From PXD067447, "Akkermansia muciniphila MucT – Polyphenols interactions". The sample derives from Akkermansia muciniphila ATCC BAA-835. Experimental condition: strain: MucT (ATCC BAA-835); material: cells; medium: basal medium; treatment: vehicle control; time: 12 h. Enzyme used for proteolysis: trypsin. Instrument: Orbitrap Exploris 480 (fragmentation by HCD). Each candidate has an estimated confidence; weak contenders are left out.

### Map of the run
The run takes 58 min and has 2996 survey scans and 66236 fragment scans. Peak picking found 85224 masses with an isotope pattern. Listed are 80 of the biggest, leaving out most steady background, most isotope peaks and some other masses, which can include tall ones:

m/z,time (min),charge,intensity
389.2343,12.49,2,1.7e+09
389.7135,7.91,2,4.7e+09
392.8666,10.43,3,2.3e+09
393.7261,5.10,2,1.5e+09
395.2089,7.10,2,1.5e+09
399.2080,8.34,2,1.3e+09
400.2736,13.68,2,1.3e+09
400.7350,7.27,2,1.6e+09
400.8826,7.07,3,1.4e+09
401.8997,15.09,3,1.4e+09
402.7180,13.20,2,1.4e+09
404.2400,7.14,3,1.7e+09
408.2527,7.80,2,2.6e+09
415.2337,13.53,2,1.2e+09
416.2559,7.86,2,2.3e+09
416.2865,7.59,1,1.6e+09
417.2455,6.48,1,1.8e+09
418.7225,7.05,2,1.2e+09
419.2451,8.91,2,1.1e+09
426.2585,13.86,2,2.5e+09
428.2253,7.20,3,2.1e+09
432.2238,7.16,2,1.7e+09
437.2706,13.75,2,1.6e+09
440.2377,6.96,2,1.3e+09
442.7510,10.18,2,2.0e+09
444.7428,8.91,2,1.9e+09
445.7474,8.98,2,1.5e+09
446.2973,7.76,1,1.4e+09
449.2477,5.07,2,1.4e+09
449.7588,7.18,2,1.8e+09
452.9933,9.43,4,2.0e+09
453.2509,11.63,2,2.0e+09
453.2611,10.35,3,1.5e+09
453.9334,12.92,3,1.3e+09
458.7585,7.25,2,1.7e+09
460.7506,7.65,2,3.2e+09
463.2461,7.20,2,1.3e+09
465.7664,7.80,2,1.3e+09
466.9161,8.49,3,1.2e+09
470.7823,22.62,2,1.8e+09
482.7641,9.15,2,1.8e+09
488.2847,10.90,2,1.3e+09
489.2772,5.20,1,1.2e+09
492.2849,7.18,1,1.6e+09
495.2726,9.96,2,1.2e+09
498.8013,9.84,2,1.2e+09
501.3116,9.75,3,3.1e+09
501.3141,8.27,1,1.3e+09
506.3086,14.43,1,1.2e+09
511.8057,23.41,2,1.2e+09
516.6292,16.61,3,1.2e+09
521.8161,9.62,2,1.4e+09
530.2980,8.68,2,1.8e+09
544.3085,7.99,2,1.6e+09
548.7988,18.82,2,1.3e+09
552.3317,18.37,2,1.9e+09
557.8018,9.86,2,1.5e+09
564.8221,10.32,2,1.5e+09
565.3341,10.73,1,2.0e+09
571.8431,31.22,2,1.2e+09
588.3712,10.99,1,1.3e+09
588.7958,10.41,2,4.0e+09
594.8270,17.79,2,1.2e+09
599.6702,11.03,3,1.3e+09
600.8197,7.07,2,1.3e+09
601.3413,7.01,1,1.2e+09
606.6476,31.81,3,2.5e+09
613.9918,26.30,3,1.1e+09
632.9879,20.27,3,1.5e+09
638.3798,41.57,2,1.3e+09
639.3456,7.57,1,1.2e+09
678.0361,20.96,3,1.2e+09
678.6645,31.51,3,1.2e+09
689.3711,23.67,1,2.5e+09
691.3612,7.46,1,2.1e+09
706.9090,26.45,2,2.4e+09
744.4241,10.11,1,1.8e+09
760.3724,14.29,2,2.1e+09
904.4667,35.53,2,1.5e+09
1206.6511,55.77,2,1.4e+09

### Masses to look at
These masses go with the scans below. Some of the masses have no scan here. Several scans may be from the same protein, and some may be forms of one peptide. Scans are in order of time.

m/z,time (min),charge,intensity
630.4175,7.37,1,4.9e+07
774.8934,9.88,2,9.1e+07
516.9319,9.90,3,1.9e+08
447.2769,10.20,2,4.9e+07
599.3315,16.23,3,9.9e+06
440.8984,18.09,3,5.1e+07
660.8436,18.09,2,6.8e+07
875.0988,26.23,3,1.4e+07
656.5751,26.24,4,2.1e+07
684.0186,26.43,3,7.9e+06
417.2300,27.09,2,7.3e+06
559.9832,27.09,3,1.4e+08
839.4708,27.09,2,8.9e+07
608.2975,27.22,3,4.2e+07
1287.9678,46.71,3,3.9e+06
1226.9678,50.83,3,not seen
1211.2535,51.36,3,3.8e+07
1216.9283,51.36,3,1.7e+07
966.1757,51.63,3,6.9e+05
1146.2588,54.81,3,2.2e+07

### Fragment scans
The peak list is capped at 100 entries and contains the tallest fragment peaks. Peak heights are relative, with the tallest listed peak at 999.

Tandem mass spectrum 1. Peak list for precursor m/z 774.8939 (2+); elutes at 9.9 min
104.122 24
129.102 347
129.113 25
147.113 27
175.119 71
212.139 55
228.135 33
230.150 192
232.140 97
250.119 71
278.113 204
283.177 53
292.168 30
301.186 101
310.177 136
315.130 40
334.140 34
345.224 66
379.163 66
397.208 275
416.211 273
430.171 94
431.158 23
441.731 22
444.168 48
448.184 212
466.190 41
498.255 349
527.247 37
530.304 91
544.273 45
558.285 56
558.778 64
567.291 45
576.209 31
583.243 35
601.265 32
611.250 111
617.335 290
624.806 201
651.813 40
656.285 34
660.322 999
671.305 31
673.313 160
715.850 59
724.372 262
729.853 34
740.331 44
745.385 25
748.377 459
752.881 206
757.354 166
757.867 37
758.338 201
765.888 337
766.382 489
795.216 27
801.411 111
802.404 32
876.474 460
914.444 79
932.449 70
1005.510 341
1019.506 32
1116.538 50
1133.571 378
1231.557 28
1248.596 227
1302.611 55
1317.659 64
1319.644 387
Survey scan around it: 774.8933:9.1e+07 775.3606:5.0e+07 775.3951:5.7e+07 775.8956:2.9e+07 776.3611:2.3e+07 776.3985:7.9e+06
Annotation: 129.11 [imm. R] | 175.12 [y1] | 212.14 [b2-H2O] | 230.15 [b2] | 232.14 [y2] | 283.18 [b3-H2O] | 301.19 [b3] | 315.13 [internal ADQ] | 345.22 [y3] | 416.21 [b4] | 527.25 [b5-NH3] | 530.30 [y5] | 544.27 [b5] | 558.29 [y10-H2O^2+] | 558.78 [y10-NH3^2+] | 567.29 [y10^2+] | 617.34 [y6] | 624.81 [y11^2+] | 651.81 [y12-NH3^2+] | 656.29 [b6-NH3] | 660.32 [y12^2+] | 673.31 [b6] | 715.85 [y13-NH3^2+] | 724.37 [y13^2+] | 748.38 [y7] | 765.89 [parent-H2O^2+] | 766.38 [parent-NH3^2+] | 801.41 [b7] | 876.47 [y8] | 914.44 [b8-H2O] | 932.45 [b8] | 1005.51 [y9] | 1116.54 [y10-NH3] | 1133.57 [y10] | 1248.60 [y11] | 1302.61 [y12-NH3] | 1317.66 [b12] | 1319.64 [y12]
Peptide: TKADQEKMSNALGR
Confidence: 0.99
Competing matches: n/a
Source protein: Elongation factor G (fusA, B2UMU2)

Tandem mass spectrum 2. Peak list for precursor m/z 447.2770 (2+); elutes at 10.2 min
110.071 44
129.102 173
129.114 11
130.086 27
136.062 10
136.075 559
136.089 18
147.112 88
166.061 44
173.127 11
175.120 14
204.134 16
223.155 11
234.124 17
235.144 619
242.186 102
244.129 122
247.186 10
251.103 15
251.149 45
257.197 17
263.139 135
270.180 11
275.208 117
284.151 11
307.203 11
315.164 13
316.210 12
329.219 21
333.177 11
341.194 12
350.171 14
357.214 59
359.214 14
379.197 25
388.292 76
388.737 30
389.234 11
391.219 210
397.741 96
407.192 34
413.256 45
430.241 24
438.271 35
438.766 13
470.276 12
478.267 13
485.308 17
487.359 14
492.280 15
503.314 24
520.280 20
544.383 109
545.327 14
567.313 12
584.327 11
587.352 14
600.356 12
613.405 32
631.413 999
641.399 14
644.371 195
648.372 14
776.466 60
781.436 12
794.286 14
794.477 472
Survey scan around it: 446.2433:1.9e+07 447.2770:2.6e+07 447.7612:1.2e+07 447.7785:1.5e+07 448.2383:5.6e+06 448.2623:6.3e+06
Annotation: 129.10 [y1-H2O] | 130.09 [y1-NH3] | 136.08 [imm. Y] | 147.11 [y1] | 235.14 [a2] | 242.19 [internal LK] | 244.13 [internal SGV] | 251.10 [internal YS] | 257.20 [y2-H2O] | 263.14 [b2] | 270.18 [internal GVL] | 275.21 [y2] | 307.20 [y6-H2O^2+] | 316.21 [y6^2+] | 350.17 [b3] | 357.21 [internal SGVL] | 379.20 [a4] | 388.29 [y3] | 388.74 [y7-H2O^2+] | 397.74 [y7^2+] | 407.19 [b4] | 438.27 [parent-H2O^2+] | 438.77 [parent-NH3^2+] | 487.36 [y4] | 544.38 [y5] | 613.41 [y6-H2O] | 631.41 [y6] | 776.47 [y7-H2O] | 794.48 [y7]
Peptide: VYSGVLKK
Confidence: 0.99
Competing matches: n/a
Source protein: Elongation factor G (fusA, B2UMU2)

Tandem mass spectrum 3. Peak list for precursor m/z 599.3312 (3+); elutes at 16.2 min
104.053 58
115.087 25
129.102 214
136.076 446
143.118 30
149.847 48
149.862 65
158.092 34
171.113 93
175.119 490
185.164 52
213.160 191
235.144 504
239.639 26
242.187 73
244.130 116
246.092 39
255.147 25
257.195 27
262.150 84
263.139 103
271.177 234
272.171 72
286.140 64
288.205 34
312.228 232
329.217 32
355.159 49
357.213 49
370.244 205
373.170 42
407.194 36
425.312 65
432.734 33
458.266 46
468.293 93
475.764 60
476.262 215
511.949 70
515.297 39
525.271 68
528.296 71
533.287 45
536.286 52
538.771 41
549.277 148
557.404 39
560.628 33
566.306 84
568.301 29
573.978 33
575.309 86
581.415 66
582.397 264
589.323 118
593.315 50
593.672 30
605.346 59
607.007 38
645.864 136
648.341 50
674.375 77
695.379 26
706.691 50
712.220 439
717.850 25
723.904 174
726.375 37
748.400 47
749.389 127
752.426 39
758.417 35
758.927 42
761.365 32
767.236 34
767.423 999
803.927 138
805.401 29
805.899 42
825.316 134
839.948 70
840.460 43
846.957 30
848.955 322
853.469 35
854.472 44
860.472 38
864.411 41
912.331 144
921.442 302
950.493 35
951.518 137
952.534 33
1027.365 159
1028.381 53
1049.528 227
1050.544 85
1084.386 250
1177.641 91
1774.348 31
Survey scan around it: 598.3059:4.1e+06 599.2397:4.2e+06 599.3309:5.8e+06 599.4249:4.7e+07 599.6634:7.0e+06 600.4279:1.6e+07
Relative to scan 2, this peptide measures about 902.43 Da heavier. The peaks in common include that scan's b2 and b4. Shifted by that mass, divided by the ion's charge: that scan's y1 to 1049.53 (y9 here), y2 to 1177.64 (y10 here), y6^2+ to 767.42 (y14^2+ here), y7^2+ to 848.96 (y15^2+ here).
Annotation: 136.08 [imm. Y] | 158.09 [y1-NH3] | 175.12 [y1] | 185.16 [internal VL-CO] | 213.16 [internal VL] | 235.14 [a2] | 242.19 [internal LK] | 244.13 [internal SGV] | 255.15 [y2-NH3] | 257.20 [internal KK] | 263.14 [b2] | 272.17 [y2] | 357.21 [internal SGVL] | 373.17 [internal GDTV] | 407.19 [b4] | 458.27 [b9-NH3^2+] | 511.95 [y14^3+] | 515.30 [b10-H2O^2+] | 525.27 [y9^2+] | 549.28 [y4] | 566.31 [b11-NH3^2+] | 589.32 [y10^2+] | 593.32 [parent-H2O^3+] | 645.86 [y11^2+] | 648.34 [y5] | 723.90 [y13^2+] | 749.39 [y6] | 758.42 [y14-H2O^2+] | 767.42 [y14^2+] | 839.95 [y15-H2O^2+] | 848.96 [y15^2+] | 864.41 [y7] | 921.44 [y8] | 1049.53 [y9] | 1177.64 [y10]
Peptide: VYSGVLKKGDTVYNPR
Confidence: 0.99
Competing matches: n/a
Source protein: Elongation factor G (fusA, B2UMU2)

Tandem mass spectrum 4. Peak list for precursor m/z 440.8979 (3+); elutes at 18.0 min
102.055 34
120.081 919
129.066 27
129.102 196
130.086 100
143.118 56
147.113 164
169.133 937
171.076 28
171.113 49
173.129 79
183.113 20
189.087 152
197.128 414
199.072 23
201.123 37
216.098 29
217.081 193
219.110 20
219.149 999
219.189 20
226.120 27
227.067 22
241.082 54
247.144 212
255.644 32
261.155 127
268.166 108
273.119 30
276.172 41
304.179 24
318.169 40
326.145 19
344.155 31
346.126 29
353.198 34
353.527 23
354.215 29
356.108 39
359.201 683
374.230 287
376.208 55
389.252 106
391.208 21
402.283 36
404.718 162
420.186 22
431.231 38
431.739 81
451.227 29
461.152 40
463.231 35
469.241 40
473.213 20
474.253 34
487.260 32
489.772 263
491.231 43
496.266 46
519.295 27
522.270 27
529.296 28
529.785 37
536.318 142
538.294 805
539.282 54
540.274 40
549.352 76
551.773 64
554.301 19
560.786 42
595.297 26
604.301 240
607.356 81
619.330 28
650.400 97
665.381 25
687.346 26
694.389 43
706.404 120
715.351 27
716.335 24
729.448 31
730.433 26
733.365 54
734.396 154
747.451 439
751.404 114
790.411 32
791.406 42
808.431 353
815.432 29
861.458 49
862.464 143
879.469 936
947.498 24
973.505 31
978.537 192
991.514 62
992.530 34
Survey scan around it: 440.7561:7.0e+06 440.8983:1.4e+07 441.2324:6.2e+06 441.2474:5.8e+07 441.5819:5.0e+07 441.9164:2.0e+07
Annotation: 102.06 [imm. E] | 120.08 [imm. F] | 129.10 [y1-H2O] | 130.09 [y1-NH3] | 147.11 [y1] | 173.13 [a2] | 183.11 [b2-H2O] | 201.12 [b2] | 346.13 [internal SEE] | 374.23 [y6^2+] | 402.28 [y3] | 431.74 [y7^2+] | 461.15 [internal SEED] | 487.26 [y8-H2O^2+] | 496.27 [y8^2+] | 549.35 [y4] | 551.77 [y9-H2O^2+] | 560.79 [y9^2+] | 595.30 [y10-H2O^2+] | 604.30 [y10^2+] | 650.40 [y5] | 729.45 [y6-H2O] | 730.43 [y6-NH3] | 747.45 [y6] | 973.51 [y8-H2O] | 991.51 [y8]
Peptide: LSEEDPTFRVK
Confidence: 0.99
Competing matches: n/a
Source protein: Elongation factor G (fusA, B2UMU2)
Likely co-fragmented peptide: FVPVAGGSAFKNK, 3+, precursor 441.25. Ions: 247.14 [b2] | 261.16 [y2] | 389.25 [y3] | 536.32 [y4] | 607.36 [y5] | 694.39 [y6] | 808.43 [y8] | 879.47 [y9] | 978.54 [y10]

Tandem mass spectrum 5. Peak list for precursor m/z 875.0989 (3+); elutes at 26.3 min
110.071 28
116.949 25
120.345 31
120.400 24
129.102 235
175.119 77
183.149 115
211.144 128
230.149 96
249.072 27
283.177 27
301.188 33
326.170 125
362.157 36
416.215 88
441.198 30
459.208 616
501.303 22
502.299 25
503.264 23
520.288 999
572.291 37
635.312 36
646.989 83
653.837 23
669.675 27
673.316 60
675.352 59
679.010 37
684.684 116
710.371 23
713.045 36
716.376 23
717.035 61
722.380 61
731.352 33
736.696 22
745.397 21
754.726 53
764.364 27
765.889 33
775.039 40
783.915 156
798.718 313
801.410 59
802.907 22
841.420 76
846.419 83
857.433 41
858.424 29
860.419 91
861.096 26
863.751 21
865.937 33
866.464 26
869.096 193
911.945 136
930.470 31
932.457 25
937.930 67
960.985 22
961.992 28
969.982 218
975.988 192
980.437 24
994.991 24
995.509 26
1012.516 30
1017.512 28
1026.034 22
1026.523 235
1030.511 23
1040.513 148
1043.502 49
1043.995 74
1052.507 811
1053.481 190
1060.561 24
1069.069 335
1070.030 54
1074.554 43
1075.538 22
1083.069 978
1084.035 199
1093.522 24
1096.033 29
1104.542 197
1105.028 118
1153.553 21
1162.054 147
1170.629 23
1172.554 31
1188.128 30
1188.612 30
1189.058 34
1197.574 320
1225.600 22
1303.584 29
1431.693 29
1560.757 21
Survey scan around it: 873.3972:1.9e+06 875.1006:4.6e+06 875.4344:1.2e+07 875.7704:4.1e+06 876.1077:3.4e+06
Compared with scan 1, the neutral mass is about 1074.50 Da heavier. Recurring here: that scan's b2, b3, b4, b6, b7, b8 and y1. Shifted by that mass, divided by the ion's charge: scan 1's y10^2+ to 1104.54 (y19^2+ here), y11^2+ to 1162.05 (y20^2+ here), y12^2+ to 1197.57 (y21^2+ here).
Annotation: 175.12 [y1] | 230.15 [b2] | 283.18 [b3-H2O] | 301.19 [b3] | 416.22 [b4] | 459.21 [internal LSEE] | 503.26 [y4-NH3] | 520.29 [y4] | 635.31 [y5] | 673.32 [b6] | 710.37 [y12^2+] | 764.36 [y6] | 765.89 [b14^2+] | 775.04 [y20^3+] | 798.72 [y21^3+] | 801.41 [b7] | 802.91 [y14^2+] | 841.42 [y22^3+] | 846.42 [y15^2+] | 857.43 [b16-NH3^2+] | 865.94 [b16^2+] | 869.10 [parent-H2O^3+] | 911.95 [y16^2+] | 930.47 [b17^2+] | 932.46 [b8] | 975.99 [y17^2+] | 980.44 [y8] | 994.99 [b18^2+] | 1040.51 [y18^2+] | 1043.50 [b19-H2O^2+] | 1044.00 [b19-NH3^2+] | 1052.51 [b19^2+] | 1093.52 [y9] | 1096.03 [y19-NH3^2+] | 1104.54 [y19^2+] | 1153.55 [y20-NH3^2+] | 1162.05 [y20^2+] | 1189.06 [y21-NH3^2+] | 1197.57 [y21^2+]
Peptide: TKADQEKMSNALGRLSEEDPTFR
Confidence: 0.99
Competing matches: n/a
Source protein: Elongation factor G (fusA, B2UMU2)

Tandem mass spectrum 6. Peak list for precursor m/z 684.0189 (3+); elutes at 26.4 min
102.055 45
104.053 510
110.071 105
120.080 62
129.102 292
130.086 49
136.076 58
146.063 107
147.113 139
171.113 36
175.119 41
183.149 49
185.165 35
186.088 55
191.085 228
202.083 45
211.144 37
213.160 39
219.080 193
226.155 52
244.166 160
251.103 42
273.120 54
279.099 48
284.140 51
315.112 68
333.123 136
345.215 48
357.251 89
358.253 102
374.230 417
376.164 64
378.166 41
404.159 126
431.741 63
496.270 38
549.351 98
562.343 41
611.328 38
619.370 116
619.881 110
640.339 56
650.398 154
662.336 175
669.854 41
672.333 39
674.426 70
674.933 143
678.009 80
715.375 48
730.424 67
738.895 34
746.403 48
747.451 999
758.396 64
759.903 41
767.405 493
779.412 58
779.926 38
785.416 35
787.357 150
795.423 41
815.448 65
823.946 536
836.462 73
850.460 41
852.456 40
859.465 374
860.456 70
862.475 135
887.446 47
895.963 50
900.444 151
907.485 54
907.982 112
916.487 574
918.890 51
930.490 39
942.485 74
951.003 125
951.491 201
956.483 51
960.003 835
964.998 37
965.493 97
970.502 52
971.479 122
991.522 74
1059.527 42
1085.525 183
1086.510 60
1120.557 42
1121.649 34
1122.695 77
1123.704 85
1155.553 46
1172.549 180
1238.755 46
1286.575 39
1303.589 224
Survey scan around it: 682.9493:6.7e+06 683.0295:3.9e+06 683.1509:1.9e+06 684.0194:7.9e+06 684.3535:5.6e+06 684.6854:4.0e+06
Against scan 4, this peptide measures about 729.36 Da heavier. The peaks in common include scan 4's y1, y4, y5, y6, y6^2+, y7^2+ and y8. Moved by the same mass: scan 4's b2 to 930.49 (b9 here).
Annotation: 102.06 [imm. E] | 104.05 [imm. M] | 120.08 [imm. F] | 129.10 [y1-H2O] | 130.09 [y1-NH3] | 147.11 [y1] | 171.11 [internal LG] | 186.09 [internal NA] | 191.09 [a2] | 202.08 [internal SN] | 219.08 [b2] | 273.12 [internal SNA] | 315.11 [b3-H2O] | 333.12 [b3] | 374.23 [y6^2+] | 376.16 [a4] | 404.16 [b4] | 431.74 [y7^2+] | 549.35 [y4] | 611.33 [y16^3+] | 640.34 [y17^3+] | 650.40 [y5] | 678.01 [parent-H2O^3+] | 730.42 [y6-NH3] | 738.90 [y12^2+] | 747.45 [y6] | 758.40 [y13-H2O^2+] | 767.41 [y13^2+] | 823.95 [y14^2+] | 850.46 [y15-H2O^2+] | 859.47 [y15^2+] | 862.48 [y7] | 907.49 [y16-H2O^2+] | 907.98 [y16-NH3^2+] | 916.49 [y16^2+] | 930.49 [b9] | 951.00 [y17-H2O^2+] | 951.49 [y17-NH3^2+] | 960.00 [y17^2+] | 991.52 [y8] | 1059.53 [b10] | 1120.56 [y9] | 1286.58 [b12-NH3] | 1303.59 [b12]
Peptide: MSNALGRLSEEDPTFRVK
Confidence: 0.99
Competing matches: n/a
Source protein: Elongation factor G (fusA, B2UMU2)

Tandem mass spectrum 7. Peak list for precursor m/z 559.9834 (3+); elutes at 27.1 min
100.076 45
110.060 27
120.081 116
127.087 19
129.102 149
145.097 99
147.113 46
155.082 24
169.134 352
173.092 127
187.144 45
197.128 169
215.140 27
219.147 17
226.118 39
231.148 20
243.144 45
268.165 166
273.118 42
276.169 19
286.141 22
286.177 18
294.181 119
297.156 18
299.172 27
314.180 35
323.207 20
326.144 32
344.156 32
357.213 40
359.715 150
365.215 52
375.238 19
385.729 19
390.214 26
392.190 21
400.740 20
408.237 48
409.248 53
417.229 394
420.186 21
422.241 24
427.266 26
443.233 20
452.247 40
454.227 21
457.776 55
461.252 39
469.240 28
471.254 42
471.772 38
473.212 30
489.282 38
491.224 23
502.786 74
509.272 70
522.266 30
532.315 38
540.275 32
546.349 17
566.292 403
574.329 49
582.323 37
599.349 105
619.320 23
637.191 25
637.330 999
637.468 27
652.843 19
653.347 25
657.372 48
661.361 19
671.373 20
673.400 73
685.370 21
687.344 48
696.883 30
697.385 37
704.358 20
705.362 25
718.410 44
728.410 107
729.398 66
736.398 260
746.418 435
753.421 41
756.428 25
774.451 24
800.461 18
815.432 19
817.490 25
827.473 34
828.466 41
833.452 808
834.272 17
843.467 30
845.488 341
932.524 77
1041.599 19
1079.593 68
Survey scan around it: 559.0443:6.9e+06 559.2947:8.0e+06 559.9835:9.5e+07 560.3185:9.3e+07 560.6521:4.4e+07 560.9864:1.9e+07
Annotation: 120.08 [imm. F] | 129.10 [y1-H2O] | 145.10 [a2] | 147.11 [y1] | 155.08 [b2-H2O] | 169.13 [internal VP-CO] | 173.09 [b2] | 187.14 [internal TI-CO] | 197.13 [internal VP] | 215.14 [internal TI] | 243.14 [internal NK] | 268.17 [b3-H2O] | 273.12 [internal AGGS] | 276.17 [y2-H2O] | 286.18 [b3] | 294.18 [y2] | 299.17 [internal IAN] | 314.18 [internal ANK] | 357.21 [b4] | 365.22 [y3] | 375.24 [internal KFV] | 390.21 [internal NKF] | 417.23 [y9^2+] | 427.27 [internal IANK] | 452.25 [y4] | 454.23 [b5-NH3] | 461.25 [internal ANKF] | 469.24 [internal PVAGGS] | 471.25 [b5] | 471.77 [b9^2+] | 489.28 [internal NKFV] | 509.27 [y5] | 566.29 [y6] | 582.32 [b6-NH3] | 599.35 [b6] | 619.32 [y7-H2O] | 637.33 [y7] | 652.84 [y13-NH3^2+] | 653.35 [y13-NH3^2+ M+1] | 657.37 [b14^2+] | 661.36 [y13^2+] | 696.88 [y14^2+] | 697.39 [y14^2+ M+1] | 728.41 [b7-H2O] | 729.40 [b7-NH3] | 736.40 [y8] | 746.42 [b7] | 753.42 [y15^2+] | 815.43 [y9-H2O] | 817.49 [a8] | 827.47 [b8-H2O] | 828.47 [b8-NH3] | 833.45 [y9] | 845.49 [b8] | 932.52 [y10] | 1041.60 [b10] | 1079.59 [y11]
Peptide: ATIANKFVPVAGGSAFK
Confidence: 0.99
Competing matches: n/a
Source protein: Elongation factor G (fusA, B2UMU2)

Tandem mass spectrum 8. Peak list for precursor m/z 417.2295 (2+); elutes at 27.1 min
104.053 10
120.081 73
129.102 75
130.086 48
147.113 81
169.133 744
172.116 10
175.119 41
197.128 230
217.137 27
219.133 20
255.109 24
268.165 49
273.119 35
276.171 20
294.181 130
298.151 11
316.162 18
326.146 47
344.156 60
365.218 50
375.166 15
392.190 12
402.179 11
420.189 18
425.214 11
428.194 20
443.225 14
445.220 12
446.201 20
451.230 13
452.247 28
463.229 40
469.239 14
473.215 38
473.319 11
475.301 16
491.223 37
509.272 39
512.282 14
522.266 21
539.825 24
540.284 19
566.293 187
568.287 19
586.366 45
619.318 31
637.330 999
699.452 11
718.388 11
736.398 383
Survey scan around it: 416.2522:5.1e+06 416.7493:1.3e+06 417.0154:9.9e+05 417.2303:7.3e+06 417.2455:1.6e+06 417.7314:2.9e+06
Compared with scan 7, the neutral mass is about 844.48 Da lighter. The two peak together, so the shorter may have broken off the longer in the ion source. Recurring here: that scan's y1, y2, y3, y4, y5, y6, y7 and y8.
Annotation: 120.08 [imm. F] | 129.10 [y1-H2O] | 130.09 [y1-NH3] | 147.11 [y1] | 169.13 [a2] | 197.13 [b2] | 268.17 [b3] | 273.12 [internal AGGS] | 276.17 [y2-H2O] | 294.18 [y2] | 365.22 [y3] | 451.23 [b6-H2O] | 452.25 [y4] | 469.24 [b6] | 509.27 [y5] | 522.27 [b7-H2O] | 566.29 [y6] | 619.32 [y7-H2O] | 637.33 [y7] | 718.39 [y8-H2O] | 736.40 [y8]
Peptide: PVAGGSAFK
Confidence: 0.99
Competing matches: n/a
Source protein: Elongation factor G (fusA, B2UMU2)

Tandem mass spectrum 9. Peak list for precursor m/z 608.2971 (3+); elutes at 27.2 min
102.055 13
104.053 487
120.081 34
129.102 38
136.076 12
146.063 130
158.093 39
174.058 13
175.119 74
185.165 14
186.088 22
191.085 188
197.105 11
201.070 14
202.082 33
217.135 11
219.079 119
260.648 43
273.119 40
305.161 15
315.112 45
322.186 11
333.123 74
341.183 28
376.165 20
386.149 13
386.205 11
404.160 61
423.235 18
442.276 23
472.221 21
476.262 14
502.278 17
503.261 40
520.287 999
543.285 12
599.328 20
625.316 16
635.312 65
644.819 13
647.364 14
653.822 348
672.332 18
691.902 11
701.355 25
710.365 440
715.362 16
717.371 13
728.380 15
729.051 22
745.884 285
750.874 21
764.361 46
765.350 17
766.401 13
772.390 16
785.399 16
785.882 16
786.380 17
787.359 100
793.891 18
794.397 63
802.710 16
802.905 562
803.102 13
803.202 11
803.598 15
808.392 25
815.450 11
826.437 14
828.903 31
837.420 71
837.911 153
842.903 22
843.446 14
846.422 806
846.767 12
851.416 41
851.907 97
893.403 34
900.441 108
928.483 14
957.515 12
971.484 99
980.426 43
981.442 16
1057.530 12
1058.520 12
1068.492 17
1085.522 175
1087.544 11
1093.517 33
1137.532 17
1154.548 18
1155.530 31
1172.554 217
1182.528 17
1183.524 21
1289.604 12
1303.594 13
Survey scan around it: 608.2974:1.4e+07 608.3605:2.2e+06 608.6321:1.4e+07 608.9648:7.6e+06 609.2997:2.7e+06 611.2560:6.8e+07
Relative to scan 6, this peptide measures about 227.17 Da lighter. The peaks in common include that scan's b2, b3, b4 and b12. Moved by the same mass, divided by the ion's charge: scan 6's y4 to 322.19 (y2 here), y5 to 423.24 (y3 here), y6 to 520.29 (y4 here), y6^2+ to 260.65 (y4^2+ here), y7 to 635.31 (y5 here).
Annotation: 102.06 [imm. E] | 104.05 [imm. M] | 120.08 [imm. F] | 158.09 [y1-NH3] | 175.12 [y1] | 186.09 [internal NA] | 191.09 [a2] | 201.07 [b2-H2O] | 202.08 [internal SN] | 219.08 [b2] | 260.65 [y4^2+] | 273.12 [internal SNA] | 305.16 [y2-NH3] | 315.11 [b3-H2O] | 322.19 [y2] | 333.12 [b3] | 376.17 [a4] | 386.15 [b4-H2O] | 386.21 [internal SNAL] | 404.16 [b4] | 423.24 [y3] | 502.28 [y4-H2O] | 503.26 [y4-NH3] | 520.29 [y4] | 625.32 [y10^2+] | 635.31 [y5] | 644.82 [y11-H2O^2+] | 653.82 [y11^2+] | 701.36 [y12-H2O^2+] | 710.37 [y12^2+] | 745.88 [y13^2+] | 764.36 [y6] | 794.40 [y14-NH3^2+] | 802.91 [y14^2+] | 815.45 [a8] | 837.42 [y15-H2O^2+] | 837.91 [y15-NH3^2+] | 843.45 [b8] | 846.42 [y15^2+] | 893.40 [y7] | 980.43 [y8] | 1093.52 [y9] | 1289.60 [y11-NH3] | 1303.59 [b12]
Peptide: MSNALGRLSEEDPTFR
Confidence: 0.99
Competing matches: n/a
Source protein: Elongation factor G (fusA, B2UMU2)

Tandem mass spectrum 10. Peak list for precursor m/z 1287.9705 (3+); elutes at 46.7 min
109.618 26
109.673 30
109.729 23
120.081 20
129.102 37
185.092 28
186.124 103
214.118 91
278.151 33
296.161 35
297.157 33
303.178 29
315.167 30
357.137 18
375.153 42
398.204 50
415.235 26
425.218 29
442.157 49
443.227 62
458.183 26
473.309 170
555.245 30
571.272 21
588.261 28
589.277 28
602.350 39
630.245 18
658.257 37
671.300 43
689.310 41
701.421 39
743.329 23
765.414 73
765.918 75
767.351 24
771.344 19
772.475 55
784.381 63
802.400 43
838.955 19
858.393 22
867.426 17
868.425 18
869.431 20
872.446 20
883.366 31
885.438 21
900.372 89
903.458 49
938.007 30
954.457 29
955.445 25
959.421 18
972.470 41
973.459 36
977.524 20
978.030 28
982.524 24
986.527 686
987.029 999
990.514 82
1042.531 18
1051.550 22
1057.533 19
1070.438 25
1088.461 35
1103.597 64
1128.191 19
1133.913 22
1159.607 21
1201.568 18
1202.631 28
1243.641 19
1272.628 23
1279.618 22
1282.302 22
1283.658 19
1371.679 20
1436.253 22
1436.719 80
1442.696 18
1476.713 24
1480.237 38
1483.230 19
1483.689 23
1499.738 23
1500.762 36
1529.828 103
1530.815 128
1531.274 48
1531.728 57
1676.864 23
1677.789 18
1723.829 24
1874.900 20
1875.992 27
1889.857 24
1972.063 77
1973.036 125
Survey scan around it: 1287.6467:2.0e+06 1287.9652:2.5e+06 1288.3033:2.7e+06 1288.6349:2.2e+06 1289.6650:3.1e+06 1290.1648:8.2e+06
Annotation: 120.08 [imm. F] | 129.10 [y1-H2O] | 185.09 [internal SP] | 186.12 [a2] | 214.12 [b2] | 278.15 [internal PPT-H2O] | 296.16 [internal PPT] | 297.16 [b3-H2O] | 315.17 [b3] | 375.15 [internal TTGD] | 398.20 [b4-H2O] | 442.16 [internal PDND] | 443.23 [internal PPTF] | 473.31 [y4] | 555.25 [internal PDNDI] | 588.26 [b6] | 602.35 [y5] | 671.30 [b7-H2O] | 689.31 [b7] | 701.42 [y6] | 765.41 [y14^2+] | 765.92 [y14^2+ M+1] | 784.38 [b8-H2O] | 802.40 [b8] | 838.96 [y15^2+] | 885.44 [b9-H2O] | 903.46 [b9] | 938.01 [y17^2+] | 972.47 [b10-H2O] | 973.46 [b10-NH3] | 977.52 [y18-H2O^2+] | 978.03 [y18-NH3^2+] | 986.53 [y18^2+] | 987.03 [y18^2+ M+1] | 990.51 [y9] | 1042.53 [y19-NH3^2+] | 1103.60 [y10] | 1529.83 [y14] | 1676.86 [y15] | 1889.86 [b18] | 1972.06 [y18]
Peptide: NVTTGDTITSPDNDICLEPPTFPETVISMAVEPKTK at M+1
Confidence: 0.20
Competing matches: NVTTGDTITSPDN(+0.98)DICLEPPTFPETVISMAVEPKTK, probability 0.15; something unlisted, probability 0.65
A deamidated peptide is hard to tell from a heavier isotope of the unmodified one.
Source protein: Elongation factor G (fusA, B2UMU2), if the peptide is right

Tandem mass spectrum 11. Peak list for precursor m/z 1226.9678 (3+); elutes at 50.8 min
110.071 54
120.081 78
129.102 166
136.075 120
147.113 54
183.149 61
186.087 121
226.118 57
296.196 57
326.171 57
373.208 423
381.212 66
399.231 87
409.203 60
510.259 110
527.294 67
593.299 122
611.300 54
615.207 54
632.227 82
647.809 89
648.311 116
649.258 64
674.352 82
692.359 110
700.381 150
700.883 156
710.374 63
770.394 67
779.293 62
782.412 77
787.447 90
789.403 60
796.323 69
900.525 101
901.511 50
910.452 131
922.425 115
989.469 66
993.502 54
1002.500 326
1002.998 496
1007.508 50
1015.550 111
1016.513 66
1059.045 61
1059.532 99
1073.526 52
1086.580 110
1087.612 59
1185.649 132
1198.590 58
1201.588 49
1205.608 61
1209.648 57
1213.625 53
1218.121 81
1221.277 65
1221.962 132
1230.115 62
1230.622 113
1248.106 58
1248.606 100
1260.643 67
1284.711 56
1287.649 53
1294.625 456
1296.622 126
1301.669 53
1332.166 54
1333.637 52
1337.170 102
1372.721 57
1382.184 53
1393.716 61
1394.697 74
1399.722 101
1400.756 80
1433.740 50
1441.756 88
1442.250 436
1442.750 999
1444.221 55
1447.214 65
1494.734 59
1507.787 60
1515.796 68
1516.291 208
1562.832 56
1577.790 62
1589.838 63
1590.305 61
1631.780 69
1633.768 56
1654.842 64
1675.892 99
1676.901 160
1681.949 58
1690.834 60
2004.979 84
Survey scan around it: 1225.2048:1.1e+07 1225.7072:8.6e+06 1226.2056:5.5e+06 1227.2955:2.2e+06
Annotation: 110.07 [imm. H] | 120.08 [imm. F] | 129.10 [y1-H2O] | 136.08 [imm. Y] | 147.11 [y1] | 226.12 [b2-NH3] | 326.17 [internal PVE] | 373.21 [y3] | 381.21 [internal PSPV] | 399.23 [b4] | 510.26 [b5-NH3] | 527.29 [b5] | 611.30 [internal PSPVET] | 647.81 [y12^2+] | 648.31 [y12^2+ M+1] | 674.35 [b6] | 700.38 [b13^2+] | 700.88 [b13^2+ M+1] | 787.45 [b7] | 789.40 [y7] | 900.53 [b8] | 910.45 [y17^2+] | 989.47 [y9] | 993.50 [y19-H2O^2+] | 1002.50 [y19^2+] | 1003.00 [y19^2+ M+1] | 1015.55 [b9] | 1059.05 [y20^2+] | 1086.58 [b10] | 1185.65 [b11] | 1221.28 [parent-NH3^3+] | 1284.71 [b12] | 1294.63 [y12] | 1337.17 [b25-NH3^2+] | 1372.72 [b26-NH3^2+] | 1393.72 [y13] | 1399.72 [b13] | 1494.73 [y14] | 1562.83 [b14] | 1675.89 [b15] | 1676.90 [b15 M+1]
Peptide: NKGVQFLLDAVVDYLPSPVETVPAHAESTLDPEK
Confidence: 0.99
Competing matches: n/a
Source protein: Elongation factor G (fusA, B2UMU2)

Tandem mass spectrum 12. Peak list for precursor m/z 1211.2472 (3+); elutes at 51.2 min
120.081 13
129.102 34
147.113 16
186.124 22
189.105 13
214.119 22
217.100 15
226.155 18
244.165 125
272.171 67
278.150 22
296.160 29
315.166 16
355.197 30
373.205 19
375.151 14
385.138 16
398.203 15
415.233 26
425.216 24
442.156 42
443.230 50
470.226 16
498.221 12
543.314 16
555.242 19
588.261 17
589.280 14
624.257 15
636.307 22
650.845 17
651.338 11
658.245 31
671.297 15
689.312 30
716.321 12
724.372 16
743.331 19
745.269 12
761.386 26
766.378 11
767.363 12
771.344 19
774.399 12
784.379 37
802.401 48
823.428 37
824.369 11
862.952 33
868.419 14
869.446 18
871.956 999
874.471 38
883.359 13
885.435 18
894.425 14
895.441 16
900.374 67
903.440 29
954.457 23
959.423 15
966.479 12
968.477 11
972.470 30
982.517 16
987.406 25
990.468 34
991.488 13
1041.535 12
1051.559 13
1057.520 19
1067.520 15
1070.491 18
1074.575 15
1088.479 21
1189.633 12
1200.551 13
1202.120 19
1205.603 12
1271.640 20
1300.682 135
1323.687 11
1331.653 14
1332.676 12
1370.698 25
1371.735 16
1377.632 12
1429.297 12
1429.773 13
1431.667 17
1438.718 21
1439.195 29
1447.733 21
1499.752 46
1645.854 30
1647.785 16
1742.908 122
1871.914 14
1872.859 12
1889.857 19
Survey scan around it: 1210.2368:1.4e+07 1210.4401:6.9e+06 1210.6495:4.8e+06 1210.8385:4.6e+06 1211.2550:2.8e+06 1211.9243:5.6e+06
Annotation: 120.08 [imm. F] | 129.10 [y1-H2O] | 147.11 [y1] | 186.12 [a2] | 189.11 [internal IC-CO] | 214.12 [b2] | 217.10 [internal IC] | 226.16 [y2-H2O] | 244.17 [y2] | 278.15 [internal PPT-H2O] | 296.16 [internal PPT] | 315.17 [b3] | 355.20 [y3-H2O] | 373.21 [y3] | 375.15 [internal TTGD] | 398.20 [b4-H2O] | 442.16 [internal PDND] | 443.23 [internal PPTF] | 543.31 [y5] | 555.24 [internal PDNDI] | 588.26 [b6] | 650.85 [y12^2+] | 658.25 [internal PDNDIC] | 671.30 [b7-H2O] | 689.31 [b7] | 724.37 [y13^2+] | 761.39 [y7] | 774.40 [a8] | 784.38 [b8-H2O] | 802.40 [b8] | 823.43 [y15^2+] | 862.95 [y16-H2O^2+] | 871.96 [y16^2+] | 874.47 [y8] | 885.44 [b9-H2O] | 903.44 [b9] | 972.47 [b10-H2O] | 990.47 [b10] | 1070.49 [b11-NH3] | 1074.58 [y10] | 1300.68 [y12] | 1447.73 [y13] | 1645.85 [y15] | 1742.91 [y16] | 1889.86 [b18]
Peptide: NVTTGDTITSPDNDICLEPPTFPETVISMAVEPK
Confidence: 0.99
Competing matches: n/a
Source protein: Elongation factor G (fusA, B2UMU2)

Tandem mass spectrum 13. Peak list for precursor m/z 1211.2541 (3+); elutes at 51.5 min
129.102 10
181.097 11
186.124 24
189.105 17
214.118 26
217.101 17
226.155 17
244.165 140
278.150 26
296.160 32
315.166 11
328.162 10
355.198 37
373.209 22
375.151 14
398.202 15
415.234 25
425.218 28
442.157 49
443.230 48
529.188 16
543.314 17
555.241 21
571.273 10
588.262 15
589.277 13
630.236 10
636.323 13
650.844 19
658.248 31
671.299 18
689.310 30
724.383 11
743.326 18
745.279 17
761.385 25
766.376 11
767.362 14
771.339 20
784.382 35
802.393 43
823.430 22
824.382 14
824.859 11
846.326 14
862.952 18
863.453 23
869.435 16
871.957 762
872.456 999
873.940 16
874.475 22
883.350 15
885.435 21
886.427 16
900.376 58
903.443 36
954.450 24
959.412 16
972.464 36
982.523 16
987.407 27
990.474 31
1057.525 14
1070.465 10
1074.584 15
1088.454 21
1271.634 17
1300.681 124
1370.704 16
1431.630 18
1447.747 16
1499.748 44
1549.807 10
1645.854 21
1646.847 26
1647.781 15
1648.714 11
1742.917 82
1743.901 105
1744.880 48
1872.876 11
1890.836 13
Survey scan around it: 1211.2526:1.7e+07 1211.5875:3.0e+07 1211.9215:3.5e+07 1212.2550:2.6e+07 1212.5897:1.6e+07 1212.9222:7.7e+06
The same precursor as scan 12 and at about the same time. Recurring here: that scan's y12, y12^2+, y13, y13^2+, y15, y15^2+, y16 and y16^2+.
Annotation: 129.10 [y1-H2O] | 186.12 [a2] | 189.11 [internal IC-CO] | 214.12 [b2] | 217.10 [internal IC] | 226.16 [y2-H2O] | 244.17 [y2] | 278.15 [internal PPT-H2O] | 296.16 [internal PPT] | 315.17 [b3] | 355.20 [y3-H2O] | 373.21 [y3] | 375.15 [internal TTGD] | 398.20 [b4-H2O] | 442.16 [internal PDND] | 443.23 [internal PPTF] | 543.31 [y5] | 555.24 [internal PDNDI] | 588.26 [b6] | 650.84 [y12^2+] | 658.25 [internal PDNDIC] | 671.30 [b7-H2O] | 689.31 [b7] | 724.38 [y13^2+] | 761.39 [y7] | 784.38 [b8-H2O] | 802.39 [b8] | 823.43 [y15^2+] | 862.95 [y16-H2O^2+] | 863.45 [y16-H2O^2+ M+1] | 871.96 [y16^2+] | 872.46 [y16^2+ M+1] | 874.48 [y8] | 885.44 [b9-H2O] | 903.44 [b9] | 972.46 [b10-H2O] | 990.47 [b10] | 1074.58 [y10] | 1300.68 [y12] | 1431.63 [b14] | 1447.75 [y13] | 1645.85 [y15] | 1646.85 [y15 M+1] | 1742.92 [y16]
Peptide: NVTTGDTITSPDNDICLEPPTFPETVISMAVEPK
Confidence: 0.99
Competing matches: n/a
Source protein: Elongation factor G (fusA, B2UMU2)

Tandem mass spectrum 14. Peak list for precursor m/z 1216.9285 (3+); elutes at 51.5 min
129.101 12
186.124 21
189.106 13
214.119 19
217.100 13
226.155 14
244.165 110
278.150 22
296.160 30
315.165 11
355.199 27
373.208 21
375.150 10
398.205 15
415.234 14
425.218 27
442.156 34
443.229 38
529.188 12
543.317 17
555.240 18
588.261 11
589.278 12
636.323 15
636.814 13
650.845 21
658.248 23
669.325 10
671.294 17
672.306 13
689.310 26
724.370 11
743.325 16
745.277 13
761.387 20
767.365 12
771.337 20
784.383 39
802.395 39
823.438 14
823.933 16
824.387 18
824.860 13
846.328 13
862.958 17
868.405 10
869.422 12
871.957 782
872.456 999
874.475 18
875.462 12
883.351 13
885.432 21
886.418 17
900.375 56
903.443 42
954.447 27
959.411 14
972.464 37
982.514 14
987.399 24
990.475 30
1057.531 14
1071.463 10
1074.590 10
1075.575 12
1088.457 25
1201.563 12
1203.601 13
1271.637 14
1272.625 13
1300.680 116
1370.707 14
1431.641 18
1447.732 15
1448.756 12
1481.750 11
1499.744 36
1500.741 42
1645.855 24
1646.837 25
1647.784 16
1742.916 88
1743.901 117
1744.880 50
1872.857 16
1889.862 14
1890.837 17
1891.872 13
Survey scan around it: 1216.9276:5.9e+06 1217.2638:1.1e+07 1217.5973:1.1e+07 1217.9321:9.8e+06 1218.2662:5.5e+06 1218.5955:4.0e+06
Annotation: 129.10 [y1-H2O] | 186.12 [a2] | 189.11 [internal IC-CO] | 214.12 [b2] | 217.10 [internal IC] | 226.16 [y2-H2O] | 244.17 [y2] | 278.15 [internal PPT-H2O] | 296.16 [internal PPT] | 315.17 [b3] | 355.20 [y3-H2O] | 373.21 [y3] | 375.15 [internal TTGD] | 398.21 [b4-H2O] | 443.23 [internal PPTF] | 543.32 [y5] | 588.26 [b6] | 650.85 [y12^2+] | 669.33 [internal PPTFPE] | 671.29 [b7-H2O] | 689.31 [b7] | 724.37 [y13^2+] | 761.39 [y7] | 784.38 [b8-H2O] | 802.40 [b8] | 823.44 [y15^2+] | 823.93 [y15^2+ M+1] | 862.96 [y16-H2O^2+] | 871.96 [y16^2+] | 872.46 [y16^2+ M+1] | 874.48 [y8] | 885.43 [b9-H2O] | 886.42 [b9-NH3] | 903.44 [b9] | 972.46 [b10-H2O] | 990.48 [b10] | 1074.59 [y10] | 1300.68 [y12] | 1447.73 [y13] | 1645.86 [y15] | 1742.92 [y16]
Peptide: NVTTGDTITSP(+15.99)DNDICLEPPTFPETVISMAVEPK at M+1
Confidence: 0.90
Competing matches: n/a
Source protein: Elongation factor G (fusA, B2UMU2)

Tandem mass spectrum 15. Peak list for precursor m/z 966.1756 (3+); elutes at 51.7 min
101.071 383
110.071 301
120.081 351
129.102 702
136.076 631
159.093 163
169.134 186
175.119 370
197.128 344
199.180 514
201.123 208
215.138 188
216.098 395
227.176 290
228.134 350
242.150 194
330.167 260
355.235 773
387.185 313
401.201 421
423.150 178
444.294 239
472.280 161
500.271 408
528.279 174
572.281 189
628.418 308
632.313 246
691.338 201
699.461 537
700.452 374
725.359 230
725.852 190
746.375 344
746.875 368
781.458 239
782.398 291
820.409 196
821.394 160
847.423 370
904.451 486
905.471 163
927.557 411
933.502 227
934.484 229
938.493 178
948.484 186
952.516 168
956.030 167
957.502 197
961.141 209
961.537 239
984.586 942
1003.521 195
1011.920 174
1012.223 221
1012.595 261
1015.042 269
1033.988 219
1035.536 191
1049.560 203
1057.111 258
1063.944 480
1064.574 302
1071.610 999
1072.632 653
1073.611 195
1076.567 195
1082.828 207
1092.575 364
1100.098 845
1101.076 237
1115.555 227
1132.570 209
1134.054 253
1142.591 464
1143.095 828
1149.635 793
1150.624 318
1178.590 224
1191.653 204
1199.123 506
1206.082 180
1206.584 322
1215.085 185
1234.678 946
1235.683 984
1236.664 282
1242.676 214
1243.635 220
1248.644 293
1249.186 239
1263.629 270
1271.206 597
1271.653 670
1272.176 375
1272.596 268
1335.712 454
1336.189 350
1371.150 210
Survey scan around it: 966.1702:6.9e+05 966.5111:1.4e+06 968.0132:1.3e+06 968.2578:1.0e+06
Annotation: 101.07 [imm. Q] | 110.07 [imm. H] | 136.08 [imm. Y] | 175.12 [y1] | 199.18 [a2] | 227.18 [b2] | 330.17 [internal TDI] | 355.24 [b3] | 423.15 [internal YSGD] | 444.29 [y4] | 628.42 [y6] | 699.46 [y7] | 746.88 [b13^2+] | 782.40 [b14^2+] | 904.45 [b16-H2O^2+] | 927.56 [y9] | 984.59 [y10] | 1033.99 [b19-H2O^2+] | 1071.61 [y11] | 1115.56 [y21^2+] | 1132.57 [b10-NH3] | 1206.08 [y23-H2O^2+] | 1206.58 [y23-NH3^2+] | 1215.09 [y23^2+] | 1234.68 [y12] | 1235.68 [y12 M+1] | 1271.65 [y24^2+]
Peptide: IIQIQADQ(+0.98)HTDIDAVYSGDIAAIVGLR
Confidence: 0.35
Competing matches: something unlisted, probability 0.65
Source protein: Elongation factor G (fusA, B2UMU2), if the peptide is right

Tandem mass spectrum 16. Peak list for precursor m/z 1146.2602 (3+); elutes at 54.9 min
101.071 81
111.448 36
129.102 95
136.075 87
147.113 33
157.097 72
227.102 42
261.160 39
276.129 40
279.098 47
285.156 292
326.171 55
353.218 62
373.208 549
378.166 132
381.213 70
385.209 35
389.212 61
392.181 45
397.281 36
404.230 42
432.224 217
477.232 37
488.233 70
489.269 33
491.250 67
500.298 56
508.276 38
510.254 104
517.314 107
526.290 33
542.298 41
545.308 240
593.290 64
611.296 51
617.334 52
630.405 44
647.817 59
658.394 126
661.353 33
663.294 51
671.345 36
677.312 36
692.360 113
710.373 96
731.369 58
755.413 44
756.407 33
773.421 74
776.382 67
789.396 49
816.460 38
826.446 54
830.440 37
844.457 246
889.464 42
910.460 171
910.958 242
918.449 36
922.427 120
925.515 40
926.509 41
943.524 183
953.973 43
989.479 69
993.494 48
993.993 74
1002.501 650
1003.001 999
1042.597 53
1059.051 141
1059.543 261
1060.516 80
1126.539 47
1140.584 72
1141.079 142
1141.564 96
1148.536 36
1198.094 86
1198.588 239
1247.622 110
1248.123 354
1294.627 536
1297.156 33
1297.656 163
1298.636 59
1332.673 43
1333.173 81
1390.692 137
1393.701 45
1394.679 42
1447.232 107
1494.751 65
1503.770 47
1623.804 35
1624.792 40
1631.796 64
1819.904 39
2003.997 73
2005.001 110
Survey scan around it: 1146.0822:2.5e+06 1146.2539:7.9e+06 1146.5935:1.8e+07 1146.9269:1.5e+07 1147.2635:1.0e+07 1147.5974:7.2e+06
Compared with scan 11, the neutral mass is about 242.12 Da lighter. Recurring here: that scan's y9, y12, y12^2+, y13, y14, y17^2+, y19^2+ and y20^2+. Moved by the same mass: scan 11's b6 to 432.22 (b4 here), b8 to 658.39 (b6 here), b9 to 773.42 (b7 here), b10 to 844.46 (b8 here), b11 to 943.52 (b9 here).
Annotation: 101.07 [imm. Q] | 129.10 [a2] | 136.08 [imm. Y] | 147.11 [y1] | 157.10 [b2] | 227.10 [internal PE] | 261.16 [internal FL] | 279.10 [internal DY] | 285.16 [b3] | 326.17 [internal PVE] | 373.21 [y3] | 378.17 [internal VDY] | 381.21 [internal PSPV] | 385.21 [internal DAVV] | 392.18 [internal DYL] | 404.23 [a4] | 432.22 [b4] | 477.23 [internal VVDY] | 488.23 [y4] | 489.27 [internal FLLD] | 491.25 [internal VDYL] | 510.25 [internal PSPVE] | 517.31 [a5] | 526.29 [internal PVETV] | 545.31 [b5] | 647.82 [y12^2+] | 658.39 [b6] | 755.41 [b7-H2O] | 773.42 [b7] | 789.40 [y7] | 816.46 [a8] | 826.45 [b8-H2O] | 844.46 [b8] | 910.46 [y17^2+] | 910.96 [y17^2+ M+1] | 918.45 [y8] | 925.52 [b9-H2O] | 943.52 [b9] | 953.97 [y18^2+] | 989.48 [y9] | 993.49 [y19-H2O^2+] | 993.99 [y19-NH3^2+] | 1002.50 [y19^2+] | 1003.00 [y19^2+ M+1] | 1042.60 [b10] | 1059.05 [y20^2+] | 1126.54 [y10] | 1140.58 [y21^2+] | 1141.08 [y21^2+ M+1] | 1198.09 [y22^2+] | 1198.59 [y22^2+ M+1] | 1247.62 [y23^2+] | 1294.63 [y12] | 1297.16 [y24^2+] | 1332.67 [y25^2+] | 1333.17 [y25^2+ M+1] | 1393.70 [y13] | 1494.75 [y14] | 1819.90 [y17] | 2004.00 [y19] | 2005.00 [y19 M+1]
Peptide: GVQFLLDAVVDYLPSPVETVPAHAESTLDPEK
Confidence: 0.99
Competing matches: n/a
Source protein: Elongation factor G (fusA, B2UMU2)

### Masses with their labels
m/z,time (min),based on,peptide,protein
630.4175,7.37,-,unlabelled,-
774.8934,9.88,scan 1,TKADQEKMSNALGR,fusA
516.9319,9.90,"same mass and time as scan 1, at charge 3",TKADQEKMSNALGR,fusA
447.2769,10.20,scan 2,VYSGVLKK,fusA
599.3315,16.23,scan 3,VYSGVLKKGDTVYNPR,fusA
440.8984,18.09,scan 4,LSEEDPTFRVK,fusA
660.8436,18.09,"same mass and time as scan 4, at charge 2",LSEEDPTFRVK,fusA
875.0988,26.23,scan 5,TKADQEKMSNALGRLSEEDPTFR,fusA
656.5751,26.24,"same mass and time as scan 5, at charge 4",TKADQEKMSNALGRLSEEDPTFR,fusA
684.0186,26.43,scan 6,MSNALGRLSEEDPTFRVK,fusA
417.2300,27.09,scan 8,PVAGGSAFK,fusA
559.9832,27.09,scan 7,ATIANKFVPVAGGSAFK,fusA
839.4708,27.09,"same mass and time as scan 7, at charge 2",ATIANKFVPVAGGSAFK,fusA
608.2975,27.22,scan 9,MSNALGRLSEEDPTFR,fusA
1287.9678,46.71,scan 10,NVTTGDTITSPDNDICLEPPTFPETVISMAVEPKTK at M+1 (only a guess),"fusA, if the peptide is right"
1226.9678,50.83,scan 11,NKGVQFLLDAVVDYLPSPVETVPAHAESTLDPEK,fusA
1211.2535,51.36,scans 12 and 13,NVTTGDTITSPDNDICLEPPTFPETVISMAVEPK,fusA
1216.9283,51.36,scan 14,NVTTGDTITSP(+15.99)DNDICLEPPTFPETVISMAVEPK at M+1,fusA
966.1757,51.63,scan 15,IIQIQADQ(+0.98)HTDIDAVYSGDIAAIVGLR (only a guess),"fusA, if the peptide is right"
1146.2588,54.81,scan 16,GVQFLLDAVVDYLPSPVETVPAHAESTLDPEK,fusA

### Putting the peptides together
- Scans 1, 2, 3, 4, 5, 6, 7, 8, 9, 11, 12, 13, 14 and 16: 12 peptides of Elongation factor G (fusA, B2UMU2). These scans cover residues 270-320, 353-368 and 405-463 of its 715 residues. Scans 10 and 15 may belong here too.